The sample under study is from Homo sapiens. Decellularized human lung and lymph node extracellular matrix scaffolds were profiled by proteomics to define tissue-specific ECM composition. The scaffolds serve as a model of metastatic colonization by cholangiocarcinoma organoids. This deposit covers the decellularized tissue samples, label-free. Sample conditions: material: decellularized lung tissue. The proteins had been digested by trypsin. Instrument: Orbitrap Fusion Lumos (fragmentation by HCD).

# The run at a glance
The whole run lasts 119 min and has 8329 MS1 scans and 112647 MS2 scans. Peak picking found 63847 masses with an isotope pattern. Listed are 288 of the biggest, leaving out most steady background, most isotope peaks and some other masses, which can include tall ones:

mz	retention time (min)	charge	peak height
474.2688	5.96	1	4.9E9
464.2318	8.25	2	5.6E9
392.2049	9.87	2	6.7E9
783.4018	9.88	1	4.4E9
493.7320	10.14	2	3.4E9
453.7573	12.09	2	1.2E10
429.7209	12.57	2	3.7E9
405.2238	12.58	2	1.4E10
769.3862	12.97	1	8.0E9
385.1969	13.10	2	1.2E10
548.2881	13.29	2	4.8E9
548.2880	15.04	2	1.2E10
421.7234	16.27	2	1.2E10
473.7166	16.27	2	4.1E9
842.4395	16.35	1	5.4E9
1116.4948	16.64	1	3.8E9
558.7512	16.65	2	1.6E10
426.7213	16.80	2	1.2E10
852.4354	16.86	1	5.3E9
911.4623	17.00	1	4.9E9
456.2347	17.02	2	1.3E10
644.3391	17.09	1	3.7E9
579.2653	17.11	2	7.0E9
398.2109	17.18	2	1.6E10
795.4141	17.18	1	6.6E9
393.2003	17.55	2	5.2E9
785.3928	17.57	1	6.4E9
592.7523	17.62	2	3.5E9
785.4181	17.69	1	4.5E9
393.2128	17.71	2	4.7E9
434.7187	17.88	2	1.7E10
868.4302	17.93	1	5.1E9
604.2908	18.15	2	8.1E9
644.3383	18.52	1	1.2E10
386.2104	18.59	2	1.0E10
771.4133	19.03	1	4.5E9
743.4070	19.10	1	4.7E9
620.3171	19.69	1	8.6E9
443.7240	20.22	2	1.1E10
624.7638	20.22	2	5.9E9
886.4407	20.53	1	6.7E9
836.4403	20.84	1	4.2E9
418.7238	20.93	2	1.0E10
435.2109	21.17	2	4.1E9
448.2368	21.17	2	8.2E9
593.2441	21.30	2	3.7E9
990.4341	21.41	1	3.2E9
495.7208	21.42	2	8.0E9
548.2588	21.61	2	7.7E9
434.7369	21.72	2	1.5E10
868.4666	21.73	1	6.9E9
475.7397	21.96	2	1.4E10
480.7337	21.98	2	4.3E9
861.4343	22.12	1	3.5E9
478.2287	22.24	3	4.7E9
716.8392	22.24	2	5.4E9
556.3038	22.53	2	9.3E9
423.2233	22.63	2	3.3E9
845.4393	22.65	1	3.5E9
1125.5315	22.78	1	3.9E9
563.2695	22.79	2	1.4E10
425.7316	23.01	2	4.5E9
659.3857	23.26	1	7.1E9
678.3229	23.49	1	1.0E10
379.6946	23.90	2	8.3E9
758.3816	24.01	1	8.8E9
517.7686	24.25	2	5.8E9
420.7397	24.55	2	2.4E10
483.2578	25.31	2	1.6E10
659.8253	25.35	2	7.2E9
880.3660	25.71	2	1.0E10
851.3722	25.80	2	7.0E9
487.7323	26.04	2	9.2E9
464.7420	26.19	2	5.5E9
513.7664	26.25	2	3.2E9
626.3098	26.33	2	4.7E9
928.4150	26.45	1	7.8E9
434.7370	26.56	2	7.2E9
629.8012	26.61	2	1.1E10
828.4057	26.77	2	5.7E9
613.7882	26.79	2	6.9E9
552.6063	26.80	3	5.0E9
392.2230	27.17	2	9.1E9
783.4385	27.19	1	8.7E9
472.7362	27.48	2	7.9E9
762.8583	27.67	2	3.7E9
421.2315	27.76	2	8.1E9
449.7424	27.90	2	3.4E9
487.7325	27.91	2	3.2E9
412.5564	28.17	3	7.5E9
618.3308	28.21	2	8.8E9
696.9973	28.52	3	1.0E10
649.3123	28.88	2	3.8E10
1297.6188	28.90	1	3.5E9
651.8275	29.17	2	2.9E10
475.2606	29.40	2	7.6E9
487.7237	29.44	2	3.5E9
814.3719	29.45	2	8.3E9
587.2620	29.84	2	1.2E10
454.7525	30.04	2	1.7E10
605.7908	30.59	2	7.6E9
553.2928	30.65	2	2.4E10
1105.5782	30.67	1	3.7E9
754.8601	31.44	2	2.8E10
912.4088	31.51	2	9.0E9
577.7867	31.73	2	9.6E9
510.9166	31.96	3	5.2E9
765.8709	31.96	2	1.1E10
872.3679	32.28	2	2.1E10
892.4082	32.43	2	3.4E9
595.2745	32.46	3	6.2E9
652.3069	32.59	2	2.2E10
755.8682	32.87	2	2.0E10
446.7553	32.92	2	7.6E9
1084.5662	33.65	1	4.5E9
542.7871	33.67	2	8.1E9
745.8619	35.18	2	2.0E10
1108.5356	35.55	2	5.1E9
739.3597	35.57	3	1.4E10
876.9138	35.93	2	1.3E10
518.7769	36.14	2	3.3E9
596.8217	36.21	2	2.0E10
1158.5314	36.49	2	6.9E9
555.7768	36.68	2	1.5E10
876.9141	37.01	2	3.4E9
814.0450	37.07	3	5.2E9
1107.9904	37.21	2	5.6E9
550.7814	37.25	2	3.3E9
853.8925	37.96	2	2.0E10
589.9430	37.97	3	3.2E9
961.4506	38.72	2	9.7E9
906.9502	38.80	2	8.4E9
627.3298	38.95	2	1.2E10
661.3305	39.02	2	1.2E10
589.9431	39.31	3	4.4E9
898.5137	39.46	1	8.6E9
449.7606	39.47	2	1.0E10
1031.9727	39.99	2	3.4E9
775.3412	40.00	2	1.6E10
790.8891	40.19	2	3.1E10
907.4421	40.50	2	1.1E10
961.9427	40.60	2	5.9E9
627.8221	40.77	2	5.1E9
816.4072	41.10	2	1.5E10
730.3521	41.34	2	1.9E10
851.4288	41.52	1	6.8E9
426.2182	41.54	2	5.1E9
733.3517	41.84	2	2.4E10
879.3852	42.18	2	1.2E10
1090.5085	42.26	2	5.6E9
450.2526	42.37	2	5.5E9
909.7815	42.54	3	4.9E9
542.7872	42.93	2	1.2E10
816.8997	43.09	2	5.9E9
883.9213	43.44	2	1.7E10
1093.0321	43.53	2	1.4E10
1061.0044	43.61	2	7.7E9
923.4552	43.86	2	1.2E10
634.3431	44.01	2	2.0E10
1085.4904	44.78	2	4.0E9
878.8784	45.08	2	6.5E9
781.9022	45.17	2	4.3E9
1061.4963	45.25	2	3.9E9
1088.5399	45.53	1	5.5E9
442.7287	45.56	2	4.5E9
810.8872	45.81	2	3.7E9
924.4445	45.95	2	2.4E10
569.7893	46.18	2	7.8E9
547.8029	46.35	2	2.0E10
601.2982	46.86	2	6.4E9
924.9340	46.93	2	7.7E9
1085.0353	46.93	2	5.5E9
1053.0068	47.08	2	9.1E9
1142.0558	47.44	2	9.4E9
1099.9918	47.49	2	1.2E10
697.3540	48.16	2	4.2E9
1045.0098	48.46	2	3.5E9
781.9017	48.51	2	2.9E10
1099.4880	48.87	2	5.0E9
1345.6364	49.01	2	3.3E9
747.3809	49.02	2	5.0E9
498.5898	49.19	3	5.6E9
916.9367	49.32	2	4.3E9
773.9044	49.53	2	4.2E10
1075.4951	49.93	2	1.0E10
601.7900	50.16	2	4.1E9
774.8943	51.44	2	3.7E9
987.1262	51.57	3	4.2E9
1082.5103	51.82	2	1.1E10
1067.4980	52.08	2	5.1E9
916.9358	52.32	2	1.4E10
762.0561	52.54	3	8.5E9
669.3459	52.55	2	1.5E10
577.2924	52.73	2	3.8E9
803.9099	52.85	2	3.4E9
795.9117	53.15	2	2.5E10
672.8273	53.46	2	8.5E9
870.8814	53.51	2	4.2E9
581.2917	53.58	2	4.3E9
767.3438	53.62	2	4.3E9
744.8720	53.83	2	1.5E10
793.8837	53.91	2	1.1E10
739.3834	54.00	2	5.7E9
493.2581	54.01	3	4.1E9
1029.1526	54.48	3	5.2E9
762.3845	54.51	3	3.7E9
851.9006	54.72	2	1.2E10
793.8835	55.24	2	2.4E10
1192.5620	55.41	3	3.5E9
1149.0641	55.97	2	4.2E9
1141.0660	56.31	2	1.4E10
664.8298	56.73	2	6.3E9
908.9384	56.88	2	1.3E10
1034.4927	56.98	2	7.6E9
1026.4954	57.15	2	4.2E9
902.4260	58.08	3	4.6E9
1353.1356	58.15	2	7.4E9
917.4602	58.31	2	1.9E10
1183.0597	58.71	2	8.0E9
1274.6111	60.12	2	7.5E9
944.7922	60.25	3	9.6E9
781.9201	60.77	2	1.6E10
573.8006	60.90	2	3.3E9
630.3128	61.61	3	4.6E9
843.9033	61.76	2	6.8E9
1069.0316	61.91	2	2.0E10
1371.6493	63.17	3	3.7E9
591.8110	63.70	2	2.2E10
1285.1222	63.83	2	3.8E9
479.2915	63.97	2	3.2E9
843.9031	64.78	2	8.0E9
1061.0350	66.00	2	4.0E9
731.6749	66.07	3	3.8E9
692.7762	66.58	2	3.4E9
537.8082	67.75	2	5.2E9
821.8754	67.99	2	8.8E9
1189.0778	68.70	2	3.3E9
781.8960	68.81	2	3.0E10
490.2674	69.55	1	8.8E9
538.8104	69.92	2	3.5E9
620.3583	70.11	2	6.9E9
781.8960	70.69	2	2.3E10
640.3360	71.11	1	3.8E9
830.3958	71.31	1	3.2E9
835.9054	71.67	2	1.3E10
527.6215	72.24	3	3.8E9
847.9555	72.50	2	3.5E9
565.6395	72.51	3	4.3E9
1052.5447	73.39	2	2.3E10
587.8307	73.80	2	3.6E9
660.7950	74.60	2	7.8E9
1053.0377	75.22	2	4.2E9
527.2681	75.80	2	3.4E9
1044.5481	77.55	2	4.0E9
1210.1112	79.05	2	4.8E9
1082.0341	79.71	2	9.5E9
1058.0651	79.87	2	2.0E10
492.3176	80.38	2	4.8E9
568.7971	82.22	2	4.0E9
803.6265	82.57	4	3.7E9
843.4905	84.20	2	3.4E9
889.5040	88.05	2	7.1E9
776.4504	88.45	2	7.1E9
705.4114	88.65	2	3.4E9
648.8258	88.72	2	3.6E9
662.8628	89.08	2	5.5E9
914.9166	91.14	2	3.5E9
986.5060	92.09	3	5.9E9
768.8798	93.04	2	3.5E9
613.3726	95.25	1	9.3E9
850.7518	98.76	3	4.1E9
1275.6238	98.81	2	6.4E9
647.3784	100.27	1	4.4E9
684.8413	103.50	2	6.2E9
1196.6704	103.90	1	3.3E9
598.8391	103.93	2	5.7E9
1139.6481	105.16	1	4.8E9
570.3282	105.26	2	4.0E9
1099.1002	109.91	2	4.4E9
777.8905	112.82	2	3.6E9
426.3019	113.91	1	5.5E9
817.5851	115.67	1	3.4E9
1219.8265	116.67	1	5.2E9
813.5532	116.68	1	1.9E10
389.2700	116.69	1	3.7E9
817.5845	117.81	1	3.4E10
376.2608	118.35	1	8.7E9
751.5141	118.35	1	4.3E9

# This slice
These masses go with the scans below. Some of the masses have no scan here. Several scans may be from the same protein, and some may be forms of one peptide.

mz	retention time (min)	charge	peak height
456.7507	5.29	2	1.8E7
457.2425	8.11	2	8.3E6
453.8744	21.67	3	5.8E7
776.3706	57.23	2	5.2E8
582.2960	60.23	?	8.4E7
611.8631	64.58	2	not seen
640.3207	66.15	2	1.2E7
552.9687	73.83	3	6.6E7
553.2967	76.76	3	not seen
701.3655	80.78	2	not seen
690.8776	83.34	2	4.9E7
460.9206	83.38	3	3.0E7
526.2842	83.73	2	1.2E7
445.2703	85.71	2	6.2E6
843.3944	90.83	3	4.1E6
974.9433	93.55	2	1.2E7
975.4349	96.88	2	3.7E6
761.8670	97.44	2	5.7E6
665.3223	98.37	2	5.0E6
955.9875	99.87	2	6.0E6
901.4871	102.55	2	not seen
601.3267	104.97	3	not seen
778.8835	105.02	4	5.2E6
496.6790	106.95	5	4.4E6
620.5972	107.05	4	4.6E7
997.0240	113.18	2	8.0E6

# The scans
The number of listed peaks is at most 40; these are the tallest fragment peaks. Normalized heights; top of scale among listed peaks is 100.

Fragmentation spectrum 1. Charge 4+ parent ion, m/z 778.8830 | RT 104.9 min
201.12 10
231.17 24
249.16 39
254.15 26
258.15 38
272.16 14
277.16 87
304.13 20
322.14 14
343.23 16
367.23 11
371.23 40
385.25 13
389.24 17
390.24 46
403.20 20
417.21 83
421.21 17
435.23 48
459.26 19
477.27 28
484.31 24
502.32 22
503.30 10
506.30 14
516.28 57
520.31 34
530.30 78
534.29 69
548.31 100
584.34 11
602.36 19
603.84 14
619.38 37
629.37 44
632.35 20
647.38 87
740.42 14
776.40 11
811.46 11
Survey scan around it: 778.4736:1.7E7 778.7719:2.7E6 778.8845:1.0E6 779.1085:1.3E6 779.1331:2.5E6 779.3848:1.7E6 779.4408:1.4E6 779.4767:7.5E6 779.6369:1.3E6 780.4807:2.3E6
Match: LTFFQGDHNDGLGNAFDGPGGALAHAFLPR
Conf.: 60%
Fragment assignments: 603.84 is y12++; 632.35 is y13++; 740.42 is y6; 811.46 is y7

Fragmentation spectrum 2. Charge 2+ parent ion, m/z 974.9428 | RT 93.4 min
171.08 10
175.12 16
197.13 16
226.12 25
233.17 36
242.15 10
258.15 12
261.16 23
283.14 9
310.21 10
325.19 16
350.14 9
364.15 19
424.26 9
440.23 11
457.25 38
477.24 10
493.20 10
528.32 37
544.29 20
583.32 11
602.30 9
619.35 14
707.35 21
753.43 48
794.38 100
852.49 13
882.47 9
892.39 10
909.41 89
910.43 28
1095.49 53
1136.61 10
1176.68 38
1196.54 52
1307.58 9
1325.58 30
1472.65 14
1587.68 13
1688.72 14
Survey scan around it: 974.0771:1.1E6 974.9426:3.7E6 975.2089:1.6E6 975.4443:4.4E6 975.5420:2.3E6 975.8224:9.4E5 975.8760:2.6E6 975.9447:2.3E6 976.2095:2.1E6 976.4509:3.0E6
Match: LFTDFETWDSYSPQGR
Conf.: 99%
Fragment assignments: 175.12 is y1; 226.12 is int. PQ; 233.17 is a2; 261.16 is b2; 283.14 is int. PQG; 364.15 is int. FTD; 440.23 is y4-NH3; 457.25 is y4; 477.24 is b4; 493.20 is int. TDFE; 544.29 is y5; 707.35 is y6; 794.38 is y7; 892.39 is y8-NH3; 909.41 is y8; 1095.49 is y9; 1196.54 is y10; 1307.58 is y11-H2O; 1325.58 is y11; 1472.65 is y12; 1587.68 is y13; 1688.72 is y14

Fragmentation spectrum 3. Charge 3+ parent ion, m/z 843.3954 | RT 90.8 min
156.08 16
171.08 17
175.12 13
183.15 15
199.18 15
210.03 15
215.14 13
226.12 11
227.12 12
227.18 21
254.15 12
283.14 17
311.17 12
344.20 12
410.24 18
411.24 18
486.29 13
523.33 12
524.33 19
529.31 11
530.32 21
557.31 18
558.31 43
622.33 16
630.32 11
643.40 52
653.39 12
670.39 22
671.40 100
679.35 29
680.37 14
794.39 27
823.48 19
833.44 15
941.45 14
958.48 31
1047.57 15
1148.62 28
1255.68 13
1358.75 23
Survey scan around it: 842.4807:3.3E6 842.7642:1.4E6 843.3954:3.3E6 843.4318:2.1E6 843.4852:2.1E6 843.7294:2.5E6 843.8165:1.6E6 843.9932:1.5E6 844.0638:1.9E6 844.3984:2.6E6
Match: LTFFQGDHNDGLGNAFDGPGGALAH
Conf.: 90%
Fragment assignments: 156.08 is y1; 215.14 is b2; 227.12 is y2; 344.20 is b3-H2O; 622.33 is y7; 679.35 is y8; 794.39 is y9; 941.45 is y10

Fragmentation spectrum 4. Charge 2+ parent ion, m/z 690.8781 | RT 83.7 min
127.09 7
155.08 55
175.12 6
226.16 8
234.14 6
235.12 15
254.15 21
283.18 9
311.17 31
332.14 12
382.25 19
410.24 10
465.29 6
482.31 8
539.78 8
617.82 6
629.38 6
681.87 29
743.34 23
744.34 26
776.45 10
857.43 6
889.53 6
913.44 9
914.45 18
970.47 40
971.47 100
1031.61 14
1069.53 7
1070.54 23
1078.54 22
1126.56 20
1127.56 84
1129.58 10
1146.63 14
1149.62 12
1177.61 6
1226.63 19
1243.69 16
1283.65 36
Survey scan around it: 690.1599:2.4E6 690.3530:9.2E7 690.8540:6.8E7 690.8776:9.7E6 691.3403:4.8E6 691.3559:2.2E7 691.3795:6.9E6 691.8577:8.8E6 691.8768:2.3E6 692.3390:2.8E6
Match: HPDAALFFPPLR
Conf.: 99%
Fragment assignments: 175.12 is y1; 235.12 is b2; 332.14 is b3-H2O; 465.29 is y4-NH3; 482.31 is y4; 629.38 is y5; 681.87 is precursor-H2O++; 776.45 is y6; 889.53 is y7; 1031.61 is y9; 1146.63 is y10; 1243.69 is y11

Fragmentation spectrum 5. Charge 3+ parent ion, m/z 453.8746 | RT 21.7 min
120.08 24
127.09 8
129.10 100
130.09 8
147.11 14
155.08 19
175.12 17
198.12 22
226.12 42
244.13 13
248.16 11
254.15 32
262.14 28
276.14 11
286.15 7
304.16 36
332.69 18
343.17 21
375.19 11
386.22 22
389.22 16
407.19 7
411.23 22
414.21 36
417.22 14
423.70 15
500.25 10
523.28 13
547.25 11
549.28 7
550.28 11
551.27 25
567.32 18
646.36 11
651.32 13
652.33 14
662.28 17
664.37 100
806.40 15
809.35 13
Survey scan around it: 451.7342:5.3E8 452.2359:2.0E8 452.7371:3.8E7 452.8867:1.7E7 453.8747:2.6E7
Match: RGEAHFDQDER
Conf.: 99%
Fragment assignments: 120.08 is Imm-F; 175.12 is y1; 276.14 is b5++; 286.15 is y2-H2O; 304.16 is y2; 343.17 is b3; 386.22 is a4; 407.19 is b7++; 414.21 is b4; 523.28 is a5; 547.25 is y4; 551.27 is b5; 662.28 is y5; 809.35 is y6

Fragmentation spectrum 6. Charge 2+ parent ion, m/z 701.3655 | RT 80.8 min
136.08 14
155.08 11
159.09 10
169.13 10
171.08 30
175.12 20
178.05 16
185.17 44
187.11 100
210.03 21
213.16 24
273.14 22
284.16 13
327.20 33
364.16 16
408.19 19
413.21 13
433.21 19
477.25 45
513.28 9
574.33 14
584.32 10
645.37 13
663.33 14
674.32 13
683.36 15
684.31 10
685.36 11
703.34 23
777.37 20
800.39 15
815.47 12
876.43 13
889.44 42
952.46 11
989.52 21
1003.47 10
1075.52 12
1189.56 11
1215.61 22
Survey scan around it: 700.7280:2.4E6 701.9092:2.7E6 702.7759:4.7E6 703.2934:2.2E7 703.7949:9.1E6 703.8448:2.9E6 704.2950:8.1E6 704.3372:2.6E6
Match: LVNWPEHLPEPA
Conf.: 99%
Fragment assignments: 159.09 is Imm-W; 185.17 is a2; 187.11 is y2; 213.16 is b2; 327.20 is b3; 364.16 is int. PEH; 413.21 is y4; 477.25 is int. PEHL; 513.28 is b4; 663.33 is y6; 703.34 is int. PEHLPE; 876.43 is b7; 889.44 is y8; 989.52 is b8; 1075.52 is y9; 1189.56 is y10; 1215.61 is b10

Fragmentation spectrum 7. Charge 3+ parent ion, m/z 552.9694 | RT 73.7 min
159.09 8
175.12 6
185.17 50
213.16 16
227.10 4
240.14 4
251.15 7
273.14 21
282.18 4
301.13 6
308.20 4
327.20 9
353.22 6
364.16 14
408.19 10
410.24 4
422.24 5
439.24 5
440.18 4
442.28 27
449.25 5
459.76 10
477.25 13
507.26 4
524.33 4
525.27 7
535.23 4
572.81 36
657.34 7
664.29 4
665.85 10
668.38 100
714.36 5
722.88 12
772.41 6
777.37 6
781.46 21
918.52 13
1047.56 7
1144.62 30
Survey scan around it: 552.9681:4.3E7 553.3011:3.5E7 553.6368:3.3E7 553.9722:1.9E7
Relative to scan 6, the neutral mass is about 255.17 Da heavier. Recurring here: scan 6's b2 and b3. Moved by the same mass: that scan's y2 to 442.28 (y4 here), y4 to 668.38 (y6 here), y6 to 918.52 (y8 here), y8 to 1144.62 (y10 here).
Match: LVNWPEHLPEPAVR
Conf.: 99%
Fragment assignments: 159.09 is Imm-W; 175.12 is y1; 185.17 is a2; 213.16 is b2; 227.10 is int. PE; 251.15 is int. HL; 273.14 is int. NW-CO; 301.13 is int. NW; 327.20 is b3; 364.16 is int. PEH; 442.28 is y4; 459.76 is y8++; 477.25 is int. PEHL; 572.81 is y10++; 657.34 is y11-NH3++; 665.85 is y11++; 668.38 is y6; 714.36 is y12-NH3++; 722.88 is y12++; 772.41 is y13++; 781.46 is y7; 918.52 is y8; 1047.56 is y9; 1144.62 is y10

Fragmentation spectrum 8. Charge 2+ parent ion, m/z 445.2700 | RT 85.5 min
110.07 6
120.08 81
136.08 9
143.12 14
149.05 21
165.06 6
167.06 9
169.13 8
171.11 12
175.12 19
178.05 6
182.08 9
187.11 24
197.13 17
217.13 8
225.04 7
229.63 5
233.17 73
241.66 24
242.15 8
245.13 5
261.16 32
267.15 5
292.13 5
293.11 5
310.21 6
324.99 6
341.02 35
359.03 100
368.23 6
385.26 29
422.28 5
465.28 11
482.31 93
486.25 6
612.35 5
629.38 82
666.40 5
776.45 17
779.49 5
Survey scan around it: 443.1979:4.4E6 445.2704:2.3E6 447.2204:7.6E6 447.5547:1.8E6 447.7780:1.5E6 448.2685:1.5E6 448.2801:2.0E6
Relative to scan 4, the neutral mass is about 491.22 Da lighter. The peaks in common include scan 4's y1, y4, y5 and y6.
Match: LFFPPLR
Conf.: 99%
Fragment assignments: 120.08 is Imm-F; 175.12 is y1; 217.13 is int. FP-CO; 233.17 is a2; 241.66 is y4++; 245.13 is int. FP; 261.16 is b2; 368.23 is y3-NH3; 385.26 is y3; 465.28 is y4-NH3; 482.31 is y4; 612.35 is y5-NH3; 629.38 is y5; 776.45 is y6

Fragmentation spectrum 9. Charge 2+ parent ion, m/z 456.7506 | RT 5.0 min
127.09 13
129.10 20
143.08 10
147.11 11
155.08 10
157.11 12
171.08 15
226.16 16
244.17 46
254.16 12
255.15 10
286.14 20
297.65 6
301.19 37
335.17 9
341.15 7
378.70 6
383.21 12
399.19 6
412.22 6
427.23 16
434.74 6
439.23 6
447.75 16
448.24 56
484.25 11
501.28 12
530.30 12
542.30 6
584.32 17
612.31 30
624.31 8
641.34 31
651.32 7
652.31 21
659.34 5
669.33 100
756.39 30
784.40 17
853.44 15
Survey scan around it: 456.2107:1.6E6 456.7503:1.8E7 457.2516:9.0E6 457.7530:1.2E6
Match: RPETQGPK
Conf.: 99%
Fragment assignments: 127.09 is int. GP-CO; 129.10 is y1-H2O; 147.11 is y1; 155.08 is int. GP; 226.16 is y2-H2O; 244.17 is y2; 254.16 is b2; 297.65 is b5-H2O++; 301.19 is y3; 335.17 is b6++; 378.70 is y7++; 383.21 is b3; 412.22 is y4-NH3; 447.75 is precursor-H2O++; 448.24 is precursor-NH3++; 484.25 is b4; 530.30 is y5; 584.32 is a5; 612.31 is b5; 641.34 is a6; 651.32 is b6-H2O; 652.31 is b6-NH3; 659.34 is y6; 669.33 is b6; 756.39 is y7

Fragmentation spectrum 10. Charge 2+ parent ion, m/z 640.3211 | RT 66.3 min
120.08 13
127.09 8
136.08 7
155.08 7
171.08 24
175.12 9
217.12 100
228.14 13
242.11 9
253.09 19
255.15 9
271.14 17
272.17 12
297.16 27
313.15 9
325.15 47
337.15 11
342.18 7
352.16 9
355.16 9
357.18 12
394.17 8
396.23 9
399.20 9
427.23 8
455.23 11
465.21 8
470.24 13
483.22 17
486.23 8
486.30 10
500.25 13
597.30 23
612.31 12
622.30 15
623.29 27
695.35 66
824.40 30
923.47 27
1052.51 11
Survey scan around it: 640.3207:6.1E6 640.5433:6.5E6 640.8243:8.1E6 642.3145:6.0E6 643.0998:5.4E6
Match: GGLQ(deam)VEPYYPR
Conf.: 99%
Fragment assignments: 136.08 is Imm-Y; 175.12 is y1; 228.14 is b3; 255.15 is y2-NH3; 272.17 is y2; 357.18 is b4; 695.35 is y5; 824.40 is y6; 923.47 is y7; 1052.51 is y8

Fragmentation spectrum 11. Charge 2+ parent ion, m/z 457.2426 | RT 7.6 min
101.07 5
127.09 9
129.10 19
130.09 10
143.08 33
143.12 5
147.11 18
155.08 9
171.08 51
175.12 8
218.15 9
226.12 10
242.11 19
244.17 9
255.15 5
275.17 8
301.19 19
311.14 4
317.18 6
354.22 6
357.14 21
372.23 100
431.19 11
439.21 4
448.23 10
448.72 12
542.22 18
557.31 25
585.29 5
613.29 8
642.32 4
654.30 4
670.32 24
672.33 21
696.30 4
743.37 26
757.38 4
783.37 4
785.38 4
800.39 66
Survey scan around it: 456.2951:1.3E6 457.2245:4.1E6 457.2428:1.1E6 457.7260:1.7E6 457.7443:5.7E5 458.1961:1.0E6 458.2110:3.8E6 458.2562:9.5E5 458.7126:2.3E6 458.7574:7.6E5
Against scan 9, the neutral mass is about 0.98 Da heavier. Recurring here: scan 9's y1, y2 and y3. Shifted by that mass: that scan's b5 to 613.29, b6 to 670.32, y7 to 757.38.
Match: RPETQ(deam)GPK
Conf.: 95%
Fragment assignments: 129.10 is y1-H2O; 130.09 is y1-NH3; 147.11 is y1; 244.17 is y2; 301.19 is y3; 613.29 is b5; 642.32 is a6; 670.32 is b6; 757.38 is y7

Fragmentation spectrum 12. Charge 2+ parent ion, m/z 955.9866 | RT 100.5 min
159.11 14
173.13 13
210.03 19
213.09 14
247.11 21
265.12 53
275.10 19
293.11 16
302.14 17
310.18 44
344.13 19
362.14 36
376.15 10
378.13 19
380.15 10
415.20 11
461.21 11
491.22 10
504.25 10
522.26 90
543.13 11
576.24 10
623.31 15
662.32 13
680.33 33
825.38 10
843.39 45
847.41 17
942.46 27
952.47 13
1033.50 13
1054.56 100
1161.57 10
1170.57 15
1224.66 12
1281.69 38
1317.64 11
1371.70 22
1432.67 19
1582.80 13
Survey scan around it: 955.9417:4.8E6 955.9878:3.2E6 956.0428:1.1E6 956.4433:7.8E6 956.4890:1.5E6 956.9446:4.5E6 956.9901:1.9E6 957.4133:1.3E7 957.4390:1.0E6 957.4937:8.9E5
Match: SLQDWGGIPEEVSGALPR
Conf.: 60%
Fragment assignments: 173.13 is a2; 847.41 is y16-NH3++; 1054.56 is y10; 1224.66 is y12; 1281.69 is y13; 1582.80 is y15

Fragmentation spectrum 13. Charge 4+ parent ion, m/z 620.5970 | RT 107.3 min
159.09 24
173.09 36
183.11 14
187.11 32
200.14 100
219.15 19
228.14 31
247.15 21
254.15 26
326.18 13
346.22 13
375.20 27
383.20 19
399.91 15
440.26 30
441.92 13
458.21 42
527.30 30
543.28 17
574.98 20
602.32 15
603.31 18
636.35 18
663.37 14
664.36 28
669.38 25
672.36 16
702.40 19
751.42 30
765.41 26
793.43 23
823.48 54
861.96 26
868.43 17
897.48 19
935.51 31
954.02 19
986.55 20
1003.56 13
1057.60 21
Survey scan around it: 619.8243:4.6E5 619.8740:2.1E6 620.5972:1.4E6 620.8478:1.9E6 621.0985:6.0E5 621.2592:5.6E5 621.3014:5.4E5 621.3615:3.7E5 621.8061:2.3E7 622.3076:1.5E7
Match: NLFVVLAHEIGHTLGLTHSPAPR
Conf.: 99%
Fragment assignments: 200.14 is a2; 219.15 is int. FV-CO; 228.14 is b2; 247.15 is int. FV; 346.22 is int. FVV; 375.20 is b3; 440.26 is y4; 527.30 is y5; 574.98 is y16+++; 636.35 is y18+++; 664.36 is y6; 669.38 is y19+++; 672.36 is y13++; 702.40 is y20+++; 751.42 is y21+++; 765.41 is y7; 793.43 is y15++; 861.96 is y16++; 897.48 is y17++; 935.51 is y9; 954.02 is y18++; 1003.56 is y19++

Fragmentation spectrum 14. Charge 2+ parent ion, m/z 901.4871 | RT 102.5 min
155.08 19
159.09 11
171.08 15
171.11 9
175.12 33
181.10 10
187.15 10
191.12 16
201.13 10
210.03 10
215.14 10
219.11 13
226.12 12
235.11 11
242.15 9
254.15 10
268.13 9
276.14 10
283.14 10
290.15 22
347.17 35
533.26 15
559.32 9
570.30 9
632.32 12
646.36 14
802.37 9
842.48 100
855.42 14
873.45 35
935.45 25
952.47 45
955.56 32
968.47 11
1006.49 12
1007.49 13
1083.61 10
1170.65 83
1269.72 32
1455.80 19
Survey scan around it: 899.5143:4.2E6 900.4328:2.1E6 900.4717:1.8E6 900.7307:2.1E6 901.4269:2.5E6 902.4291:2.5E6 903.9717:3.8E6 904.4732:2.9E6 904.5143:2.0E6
Match: AFQWVSQLPVSGVLDR
Conf.: 99%
Fragment assignments: 159.09 is Imm-W; 175.12 is y1; 191.12 is a2; 219.11 is b2; 242.15 is int. QL; 276.14 is int. FQ; 290.15 is y2; 347.17 is b3; 533.26 is b4; 559.32 is y5; 632.32 is b5; 646.36 is y6; 842.48 is y8; 955.56 is y9; 1083.61 is y10; 1170.65 is y11; 1269.72 is y12; 1455.80 is y13

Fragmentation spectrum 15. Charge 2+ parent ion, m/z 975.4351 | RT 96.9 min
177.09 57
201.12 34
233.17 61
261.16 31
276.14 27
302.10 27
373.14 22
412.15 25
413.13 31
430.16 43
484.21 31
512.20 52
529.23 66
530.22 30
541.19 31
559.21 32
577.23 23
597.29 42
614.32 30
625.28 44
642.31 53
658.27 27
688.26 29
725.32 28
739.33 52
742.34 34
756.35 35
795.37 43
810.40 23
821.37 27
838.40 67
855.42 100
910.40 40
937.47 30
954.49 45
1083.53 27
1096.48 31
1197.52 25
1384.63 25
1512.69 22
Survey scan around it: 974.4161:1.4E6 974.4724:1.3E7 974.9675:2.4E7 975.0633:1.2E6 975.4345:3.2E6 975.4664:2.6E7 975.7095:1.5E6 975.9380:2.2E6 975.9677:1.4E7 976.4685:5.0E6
Relative to scan 2, this peptide measures about 0.98 Da heavier. Shared peaks include scan 2's b2. Moved by the same mass: that scan's y7 to 795.37, y8 to 910.40, y9 to 1096.48, y10 to 1197.52.
Match: LFTDFETWDSYSPQ(deam)GR
Conf.: 80%
Fragment assignments: 233.17 is a2; 261.16 is b2; 795.37 is y7; 910.40 is y8; 1096.48 is y9; 1197.52 is y10

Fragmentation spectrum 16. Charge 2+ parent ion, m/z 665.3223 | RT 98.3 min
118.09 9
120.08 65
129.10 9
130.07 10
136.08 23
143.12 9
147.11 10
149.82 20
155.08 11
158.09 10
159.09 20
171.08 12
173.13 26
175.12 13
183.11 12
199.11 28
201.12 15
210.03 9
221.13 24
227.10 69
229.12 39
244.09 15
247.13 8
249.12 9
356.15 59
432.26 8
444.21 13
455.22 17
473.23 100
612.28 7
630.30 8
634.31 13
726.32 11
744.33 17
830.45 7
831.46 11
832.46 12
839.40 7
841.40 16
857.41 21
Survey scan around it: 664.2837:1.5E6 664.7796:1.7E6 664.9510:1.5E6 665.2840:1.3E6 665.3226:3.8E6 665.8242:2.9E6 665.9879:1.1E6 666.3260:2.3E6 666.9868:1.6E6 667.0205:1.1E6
Match: SLQDWGGIPEEV
Conf.: 99%
Fragment assignments: 118.09 is y1; 159.09 is Imm-W; 173.13 is a2; 183.11 is b2-H2O; 199.11 is int. PE-CO; 201.12 is b2; 227.10 is int. PE; 229.12 is y2-H2O; 244.09 is int. QD; 247.13 is y2; 356.15 is int. PEE; 444.21 is b4; 455.22 is y4-H2O; 473.23 is y4; 612.28 is b5-H2O; 726.32 is b7-H2O; 744.33 is b7; 839.40 is b8-H2O; 857.41 is b8

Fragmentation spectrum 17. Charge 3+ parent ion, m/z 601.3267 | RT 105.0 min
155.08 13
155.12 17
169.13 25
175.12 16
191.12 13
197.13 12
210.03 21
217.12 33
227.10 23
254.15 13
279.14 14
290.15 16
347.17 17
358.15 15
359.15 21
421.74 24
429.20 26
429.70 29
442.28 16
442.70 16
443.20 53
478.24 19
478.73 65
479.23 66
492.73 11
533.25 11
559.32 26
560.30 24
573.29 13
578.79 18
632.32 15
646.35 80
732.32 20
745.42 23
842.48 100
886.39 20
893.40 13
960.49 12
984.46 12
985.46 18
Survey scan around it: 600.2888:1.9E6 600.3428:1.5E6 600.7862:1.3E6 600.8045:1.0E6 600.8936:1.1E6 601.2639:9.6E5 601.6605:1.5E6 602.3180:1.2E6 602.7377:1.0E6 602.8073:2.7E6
Same neutral mass as scan 14, at another charge, but 2 min later. Recurring here: that scan's b3, b4, b5, y1, y2, y5, y6 and y8.
Match: AFQWVSQLPVSGVLDR
Conf.: 99%
Fragment assignments: 175.12 is y1; 191.12 is a2; 290.15 is y2; 347.17 is b3; 421.74 is y8++; 533.25 is b4; 559.32 is y5; 632.32 is b5; 646.35 is y6; 745.42 is y7; 842.48 is y8; 960.49 is b8

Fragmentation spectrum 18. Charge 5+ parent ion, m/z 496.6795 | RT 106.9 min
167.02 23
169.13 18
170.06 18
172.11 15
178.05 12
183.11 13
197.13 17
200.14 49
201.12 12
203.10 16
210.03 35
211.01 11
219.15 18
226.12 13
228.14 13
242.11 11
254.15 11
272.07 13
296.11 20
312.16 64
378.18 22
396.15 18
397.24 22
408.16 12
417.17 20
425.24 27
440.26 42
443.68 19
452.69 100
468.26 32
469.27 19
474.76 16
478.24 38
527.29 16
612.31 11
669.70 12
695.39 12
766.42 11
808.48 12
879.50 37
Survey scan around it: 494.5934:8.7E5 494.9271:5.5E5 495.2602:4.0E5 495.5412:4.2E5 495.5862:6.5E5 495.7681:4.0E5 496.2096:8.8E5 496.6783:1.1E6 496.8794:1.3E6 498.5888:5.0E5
The same neutral mass as scan 13, in a different charge state and at about the same time. Shared peaks include that scan's b2, y4 and y5.
Match: NLFVVLAHEIGHTLGLTHSPAPR
Conf.: 60%
Fragment assignments: 172.11 is y3++; 200.14 is a2; 228.14 is b2; 440.26 is y4; 468.26 is y9++; 527.29 is y5

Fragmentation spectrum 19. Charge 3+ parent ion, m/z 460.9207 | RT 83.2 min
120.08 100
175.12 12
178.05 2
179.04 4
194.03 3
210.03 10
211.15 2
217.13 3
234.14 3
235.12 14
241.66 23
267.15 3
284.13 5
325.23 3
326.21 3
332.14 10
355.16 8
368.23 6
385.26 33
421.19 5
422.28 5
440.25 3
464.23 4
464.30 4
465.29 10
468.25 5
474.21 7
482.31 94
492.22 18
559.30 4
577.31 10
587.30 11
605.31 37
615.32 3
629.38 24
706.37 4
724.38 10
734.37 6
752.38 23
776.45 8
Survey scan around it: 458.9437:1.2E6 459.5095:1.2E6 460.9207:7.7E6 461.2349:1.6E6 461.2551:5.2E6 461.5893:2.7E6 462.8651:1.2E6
Same neutral mass as scan 4, at another charge and at about the same time. The peaks in common include scan 4's b2, y1, y4, y5 and y6.
Match: HPDAALFFPPLR
Conf.: 99%
Fragment assignments: 120.08 is Imm-F; 175.12 is y1; 211.15 is int. PL; 235.12 is b2; 241.66 is y4++; 284.13 is int. PDA; 332.14 is b3-H2O; 355.16 is int. PDAA; 368.23 is y3-NH3; 385.26 is y3; 421.19 is b4; 464.23 is a5; 464.30 is y4-H2O; 465.29 is y4-NH3; 468.25 is int. PDAAL; 474.21 is b5-H2O; 482.31 is y4; 492.22 is b5; 577.31 is a6; 587.30 is b6-H2O; 605.31 is b6; 615.32 is int. PDAALF; 629.38 is y5; 724.38 is a7; 734.37 is b7-H2O; 752.38 is b7; 776.45 is y6

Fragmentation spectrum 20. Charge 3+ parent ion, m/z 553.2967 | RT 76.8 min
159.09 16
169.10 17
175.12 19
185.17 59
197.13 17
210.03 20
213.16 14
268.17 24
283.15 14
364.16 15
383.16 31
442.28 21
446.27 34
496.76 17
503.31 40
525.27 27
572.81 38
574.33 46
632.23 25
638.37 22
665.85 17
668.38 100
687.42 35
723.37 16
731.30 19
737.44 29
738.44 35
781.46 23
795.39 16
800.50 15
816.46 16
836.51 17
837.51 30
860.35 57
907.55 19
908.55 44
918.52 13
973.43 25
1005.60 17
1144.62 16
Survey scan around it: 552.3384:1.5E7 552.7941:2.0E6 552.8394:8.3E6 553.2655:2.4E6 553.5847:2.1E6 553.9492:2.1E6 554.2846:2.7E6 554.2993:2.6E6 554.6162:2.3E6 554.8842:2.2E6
Compared with scan 7, the neutral mass is about 0.98 Da heavier. The peaks in common include scan 7's y1, y4, y6, y7, y8, y10, y10++ and y11++. Moved by the same mass, divided by the ion's charge: that scan's y12++ to 723.37.
Match: LVN(deam)WPEHLPEPAVR
Conf.: 99%
Fragment assignments: 159.09 is Imm-W; 175.12 is y1; 185.17 is a2; 213.16 is b2; 268.17 is int. PAV; 364.16 is int. PEH; 442.28 is y4; 572.81 is y10++; 665.85 is y11++; 668.38 is y6; 723.37 is y12++; 781.46 is y7; 918.52 is y8; 1144.62 is y10

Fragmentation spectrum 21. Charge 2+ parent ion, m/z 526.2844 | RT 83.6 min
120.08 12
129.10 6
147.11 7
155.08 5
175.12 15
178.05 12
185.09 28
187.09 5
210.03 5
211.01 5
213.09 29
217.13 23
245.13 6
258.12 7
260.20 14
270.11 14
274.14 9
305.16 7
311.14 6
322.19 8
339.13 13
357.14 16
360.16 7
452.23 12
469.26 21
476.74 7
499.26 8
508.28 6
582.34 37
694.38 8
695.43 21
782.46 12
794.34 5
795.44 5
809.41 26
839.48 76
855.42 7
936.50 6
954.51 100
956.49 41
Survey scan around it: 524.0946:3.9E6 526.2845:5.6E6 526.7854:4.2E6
Match: PDGSIIFFR
Conf.: 99%
Fragment assignments: 120.08 is Imm-F; 175.12 is y1; 185.09 is a2; 213.09 is b2; 270.11 is b3; 305.16 is y2-NH3; 322.19 is y2; 339.13 is b4-H2O; 357.14 is b4; 469.26 is y3; 582.34 is y4; 695.43 is y5; 782.46 is y6; 839.48 is y7; 936.50 is y8-H2O; 954.51 is y8

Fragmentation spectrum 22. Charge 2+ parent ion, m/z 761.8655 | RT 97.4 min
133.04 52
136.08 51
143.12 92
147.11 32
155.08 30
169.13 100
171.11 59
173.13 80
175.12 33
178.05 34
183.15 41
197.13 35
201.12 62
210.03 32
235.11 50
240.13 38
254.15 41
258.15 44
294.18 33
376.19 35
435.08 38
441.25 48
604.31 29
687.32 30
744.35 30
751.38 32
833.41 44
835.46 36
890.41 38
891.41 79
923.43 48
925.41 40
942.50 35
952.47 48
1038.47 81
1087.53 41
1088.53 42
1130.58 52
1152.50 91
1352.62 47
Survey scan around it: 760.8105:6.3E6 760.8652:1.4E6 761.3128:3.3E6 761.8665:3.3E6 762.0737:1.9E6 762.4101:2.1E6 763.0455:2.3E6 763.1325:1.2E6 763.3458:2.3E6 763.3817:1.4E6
Match: AVSLNDGDFYFFK
Conf.: 99%
Fragment assignments: 136.08 is Imm-Y; 143.12 is a2; 147.11 is y1; 171.11 is b2; 240.13 is b3-H2O; 258.15 is b3; 294.18 is y2; 441.25 is y3; 604.31 is y4; 751.38 is y5; 923.43 is y7; 1152.50 is y9; 1352.62 is y11

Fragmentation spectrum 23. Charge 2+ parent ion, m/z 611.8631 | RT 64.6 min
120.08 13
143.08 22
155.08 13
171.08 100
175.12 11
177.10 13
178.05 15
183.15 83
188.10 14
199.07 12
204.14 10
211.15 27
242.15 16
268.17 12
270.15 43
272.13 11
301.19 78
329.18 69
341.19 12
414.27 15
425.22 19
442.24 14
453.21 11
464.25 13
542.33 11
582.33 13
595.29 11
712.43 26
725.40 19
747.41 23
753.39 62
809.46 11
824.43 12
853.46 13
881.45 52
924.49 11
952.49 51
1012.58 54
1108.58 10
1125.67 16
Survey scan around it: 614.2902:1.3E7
Match: PLGGSVAVQLPGK
Conf.: 99%
Fragment assignments: 183.15 is a2; 204.14 is y2; 211.15 is b2; 268.17 is b3; 301.19 is y3; 414.27 is y4; 542.33 is y5; 582.33 is b7; 809.46 is b9; 1012.58 is y11; 1125.67 is y12

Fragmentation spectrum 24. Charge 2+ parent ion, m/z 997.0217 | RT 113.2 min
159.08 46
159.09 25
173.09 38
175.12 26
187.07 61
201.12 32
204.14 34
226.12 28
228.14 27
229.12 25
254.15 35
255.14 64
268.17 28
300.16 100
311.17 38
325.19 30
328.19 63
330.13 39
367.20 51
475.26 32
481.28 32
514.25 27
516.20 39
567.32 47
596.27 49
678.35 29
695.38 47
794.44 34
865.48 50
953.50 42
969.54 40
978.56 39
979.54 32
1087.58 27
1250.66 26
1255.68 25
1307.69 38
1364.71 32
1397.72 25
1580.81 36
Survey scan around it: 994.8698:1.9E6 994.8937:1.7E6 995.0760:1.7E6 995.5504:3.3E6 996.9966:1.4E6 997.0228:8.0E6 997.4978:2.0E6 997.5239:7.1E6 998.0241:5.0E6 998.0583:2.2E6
Match: DALLSWDDVLAVQSLYGK
Conf.: 99%
Fragment assignments: 159.08 is a2; 159.09 is Imm-W; 187.07 is b2; 201.12 is int. LS; 204.14 is y2; 228.14 is int. VQ; 300.16 is b3; 328.19 is int. DVL; 330.13 is int. DDV; 367.20 is y3; 567.32 is y5; 678.35 is y6-NH3; 695.38 is y6; 794.44 is y7; 865.48 is y8; 978.56 is y9; 1307.69 is y12; 1580.81 is y14

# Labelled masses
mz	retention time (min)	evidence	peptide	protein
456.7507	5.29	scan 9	RPETQGPK	MMP28
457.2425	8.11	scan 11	RPETQ(deam)GPK	MMP28
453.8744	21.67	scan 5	RGEAHFDQDER	MMP28
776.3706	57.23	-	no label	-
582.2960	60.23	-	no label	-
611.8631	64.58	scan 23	PLGGSVAVQLPGK	MMP28
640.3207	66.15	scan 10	GGLQ(deam)VEPYYPR	MMP28
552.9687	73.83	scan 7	LVNWPEHLPEPAVR	MMP28
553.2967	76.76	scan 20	LVN(deam)WPEHLPEPAVR	MMP28
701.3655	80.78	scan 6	LVNWPEHLPEPA	MMP28
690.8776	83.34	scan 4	HPDAALFFPPLR	MMP28
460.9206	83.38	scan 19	HPDAALFFPPLR	MMP28
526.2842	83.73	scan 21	PDGSIIFFR	MMP28
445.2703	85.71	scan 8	LFFPPLR	MMP28
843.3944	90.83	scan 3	LTFFQGDHNDGLGNAFDGPGGALAH	MMP28
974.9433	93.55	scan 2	LFTDFETWDSYSPQGR	MMP28
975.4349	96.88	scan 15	LFTDFETWDSYSPQ(deam)GR (uncertain)	MMP28, if the peptide is right
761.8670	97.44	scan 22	AVSLNDGDFYFFK	MMP28
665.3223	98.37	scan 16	SLQDWGGIPEEV	MMP28
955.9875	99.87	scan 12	SLQDWGGIPEEVSGALPR (uncertain)	MMP28, if the peptide is right
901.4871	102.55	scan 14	AFQWVSQLPVSGVLDR	MMP28
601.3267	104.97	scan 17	AFQWVSQLPVSGVLDR	MMP28
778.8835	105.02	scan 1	LTFFQGDHNDGLGNAFDGPGGALAHAFLPR (uncertain)	MMP28, if the peptide is right
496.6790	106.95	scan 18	NLFVVLAHEIGHTLGLTHSPAPR (uncertain)	MMP28, if the peptide is right
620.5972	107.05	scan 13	NLFVVLAHEIGHTLGLTHSPAPR	MMP28
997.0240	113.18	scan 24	DALLSWDDVLAVQSLYGK	MMP28

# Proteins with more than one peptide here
- Scans 2, 3, 4, 5, 6, 7, 8, 9, 10, 11, 13, 14, 16, 17, 19, 20, 21, 22, 23 and 24: 16 peptides of Matrix metalloproteinase-28 (MMP28, Q9H239). These scans cover residues 65-80, 139-152, 183-207, 213-223, 233-255, 268-322, 377-389, 417-428, 444-466 and 473-481 of its 520 residues. Scans 1, 12, 15 and 18 may belong here too.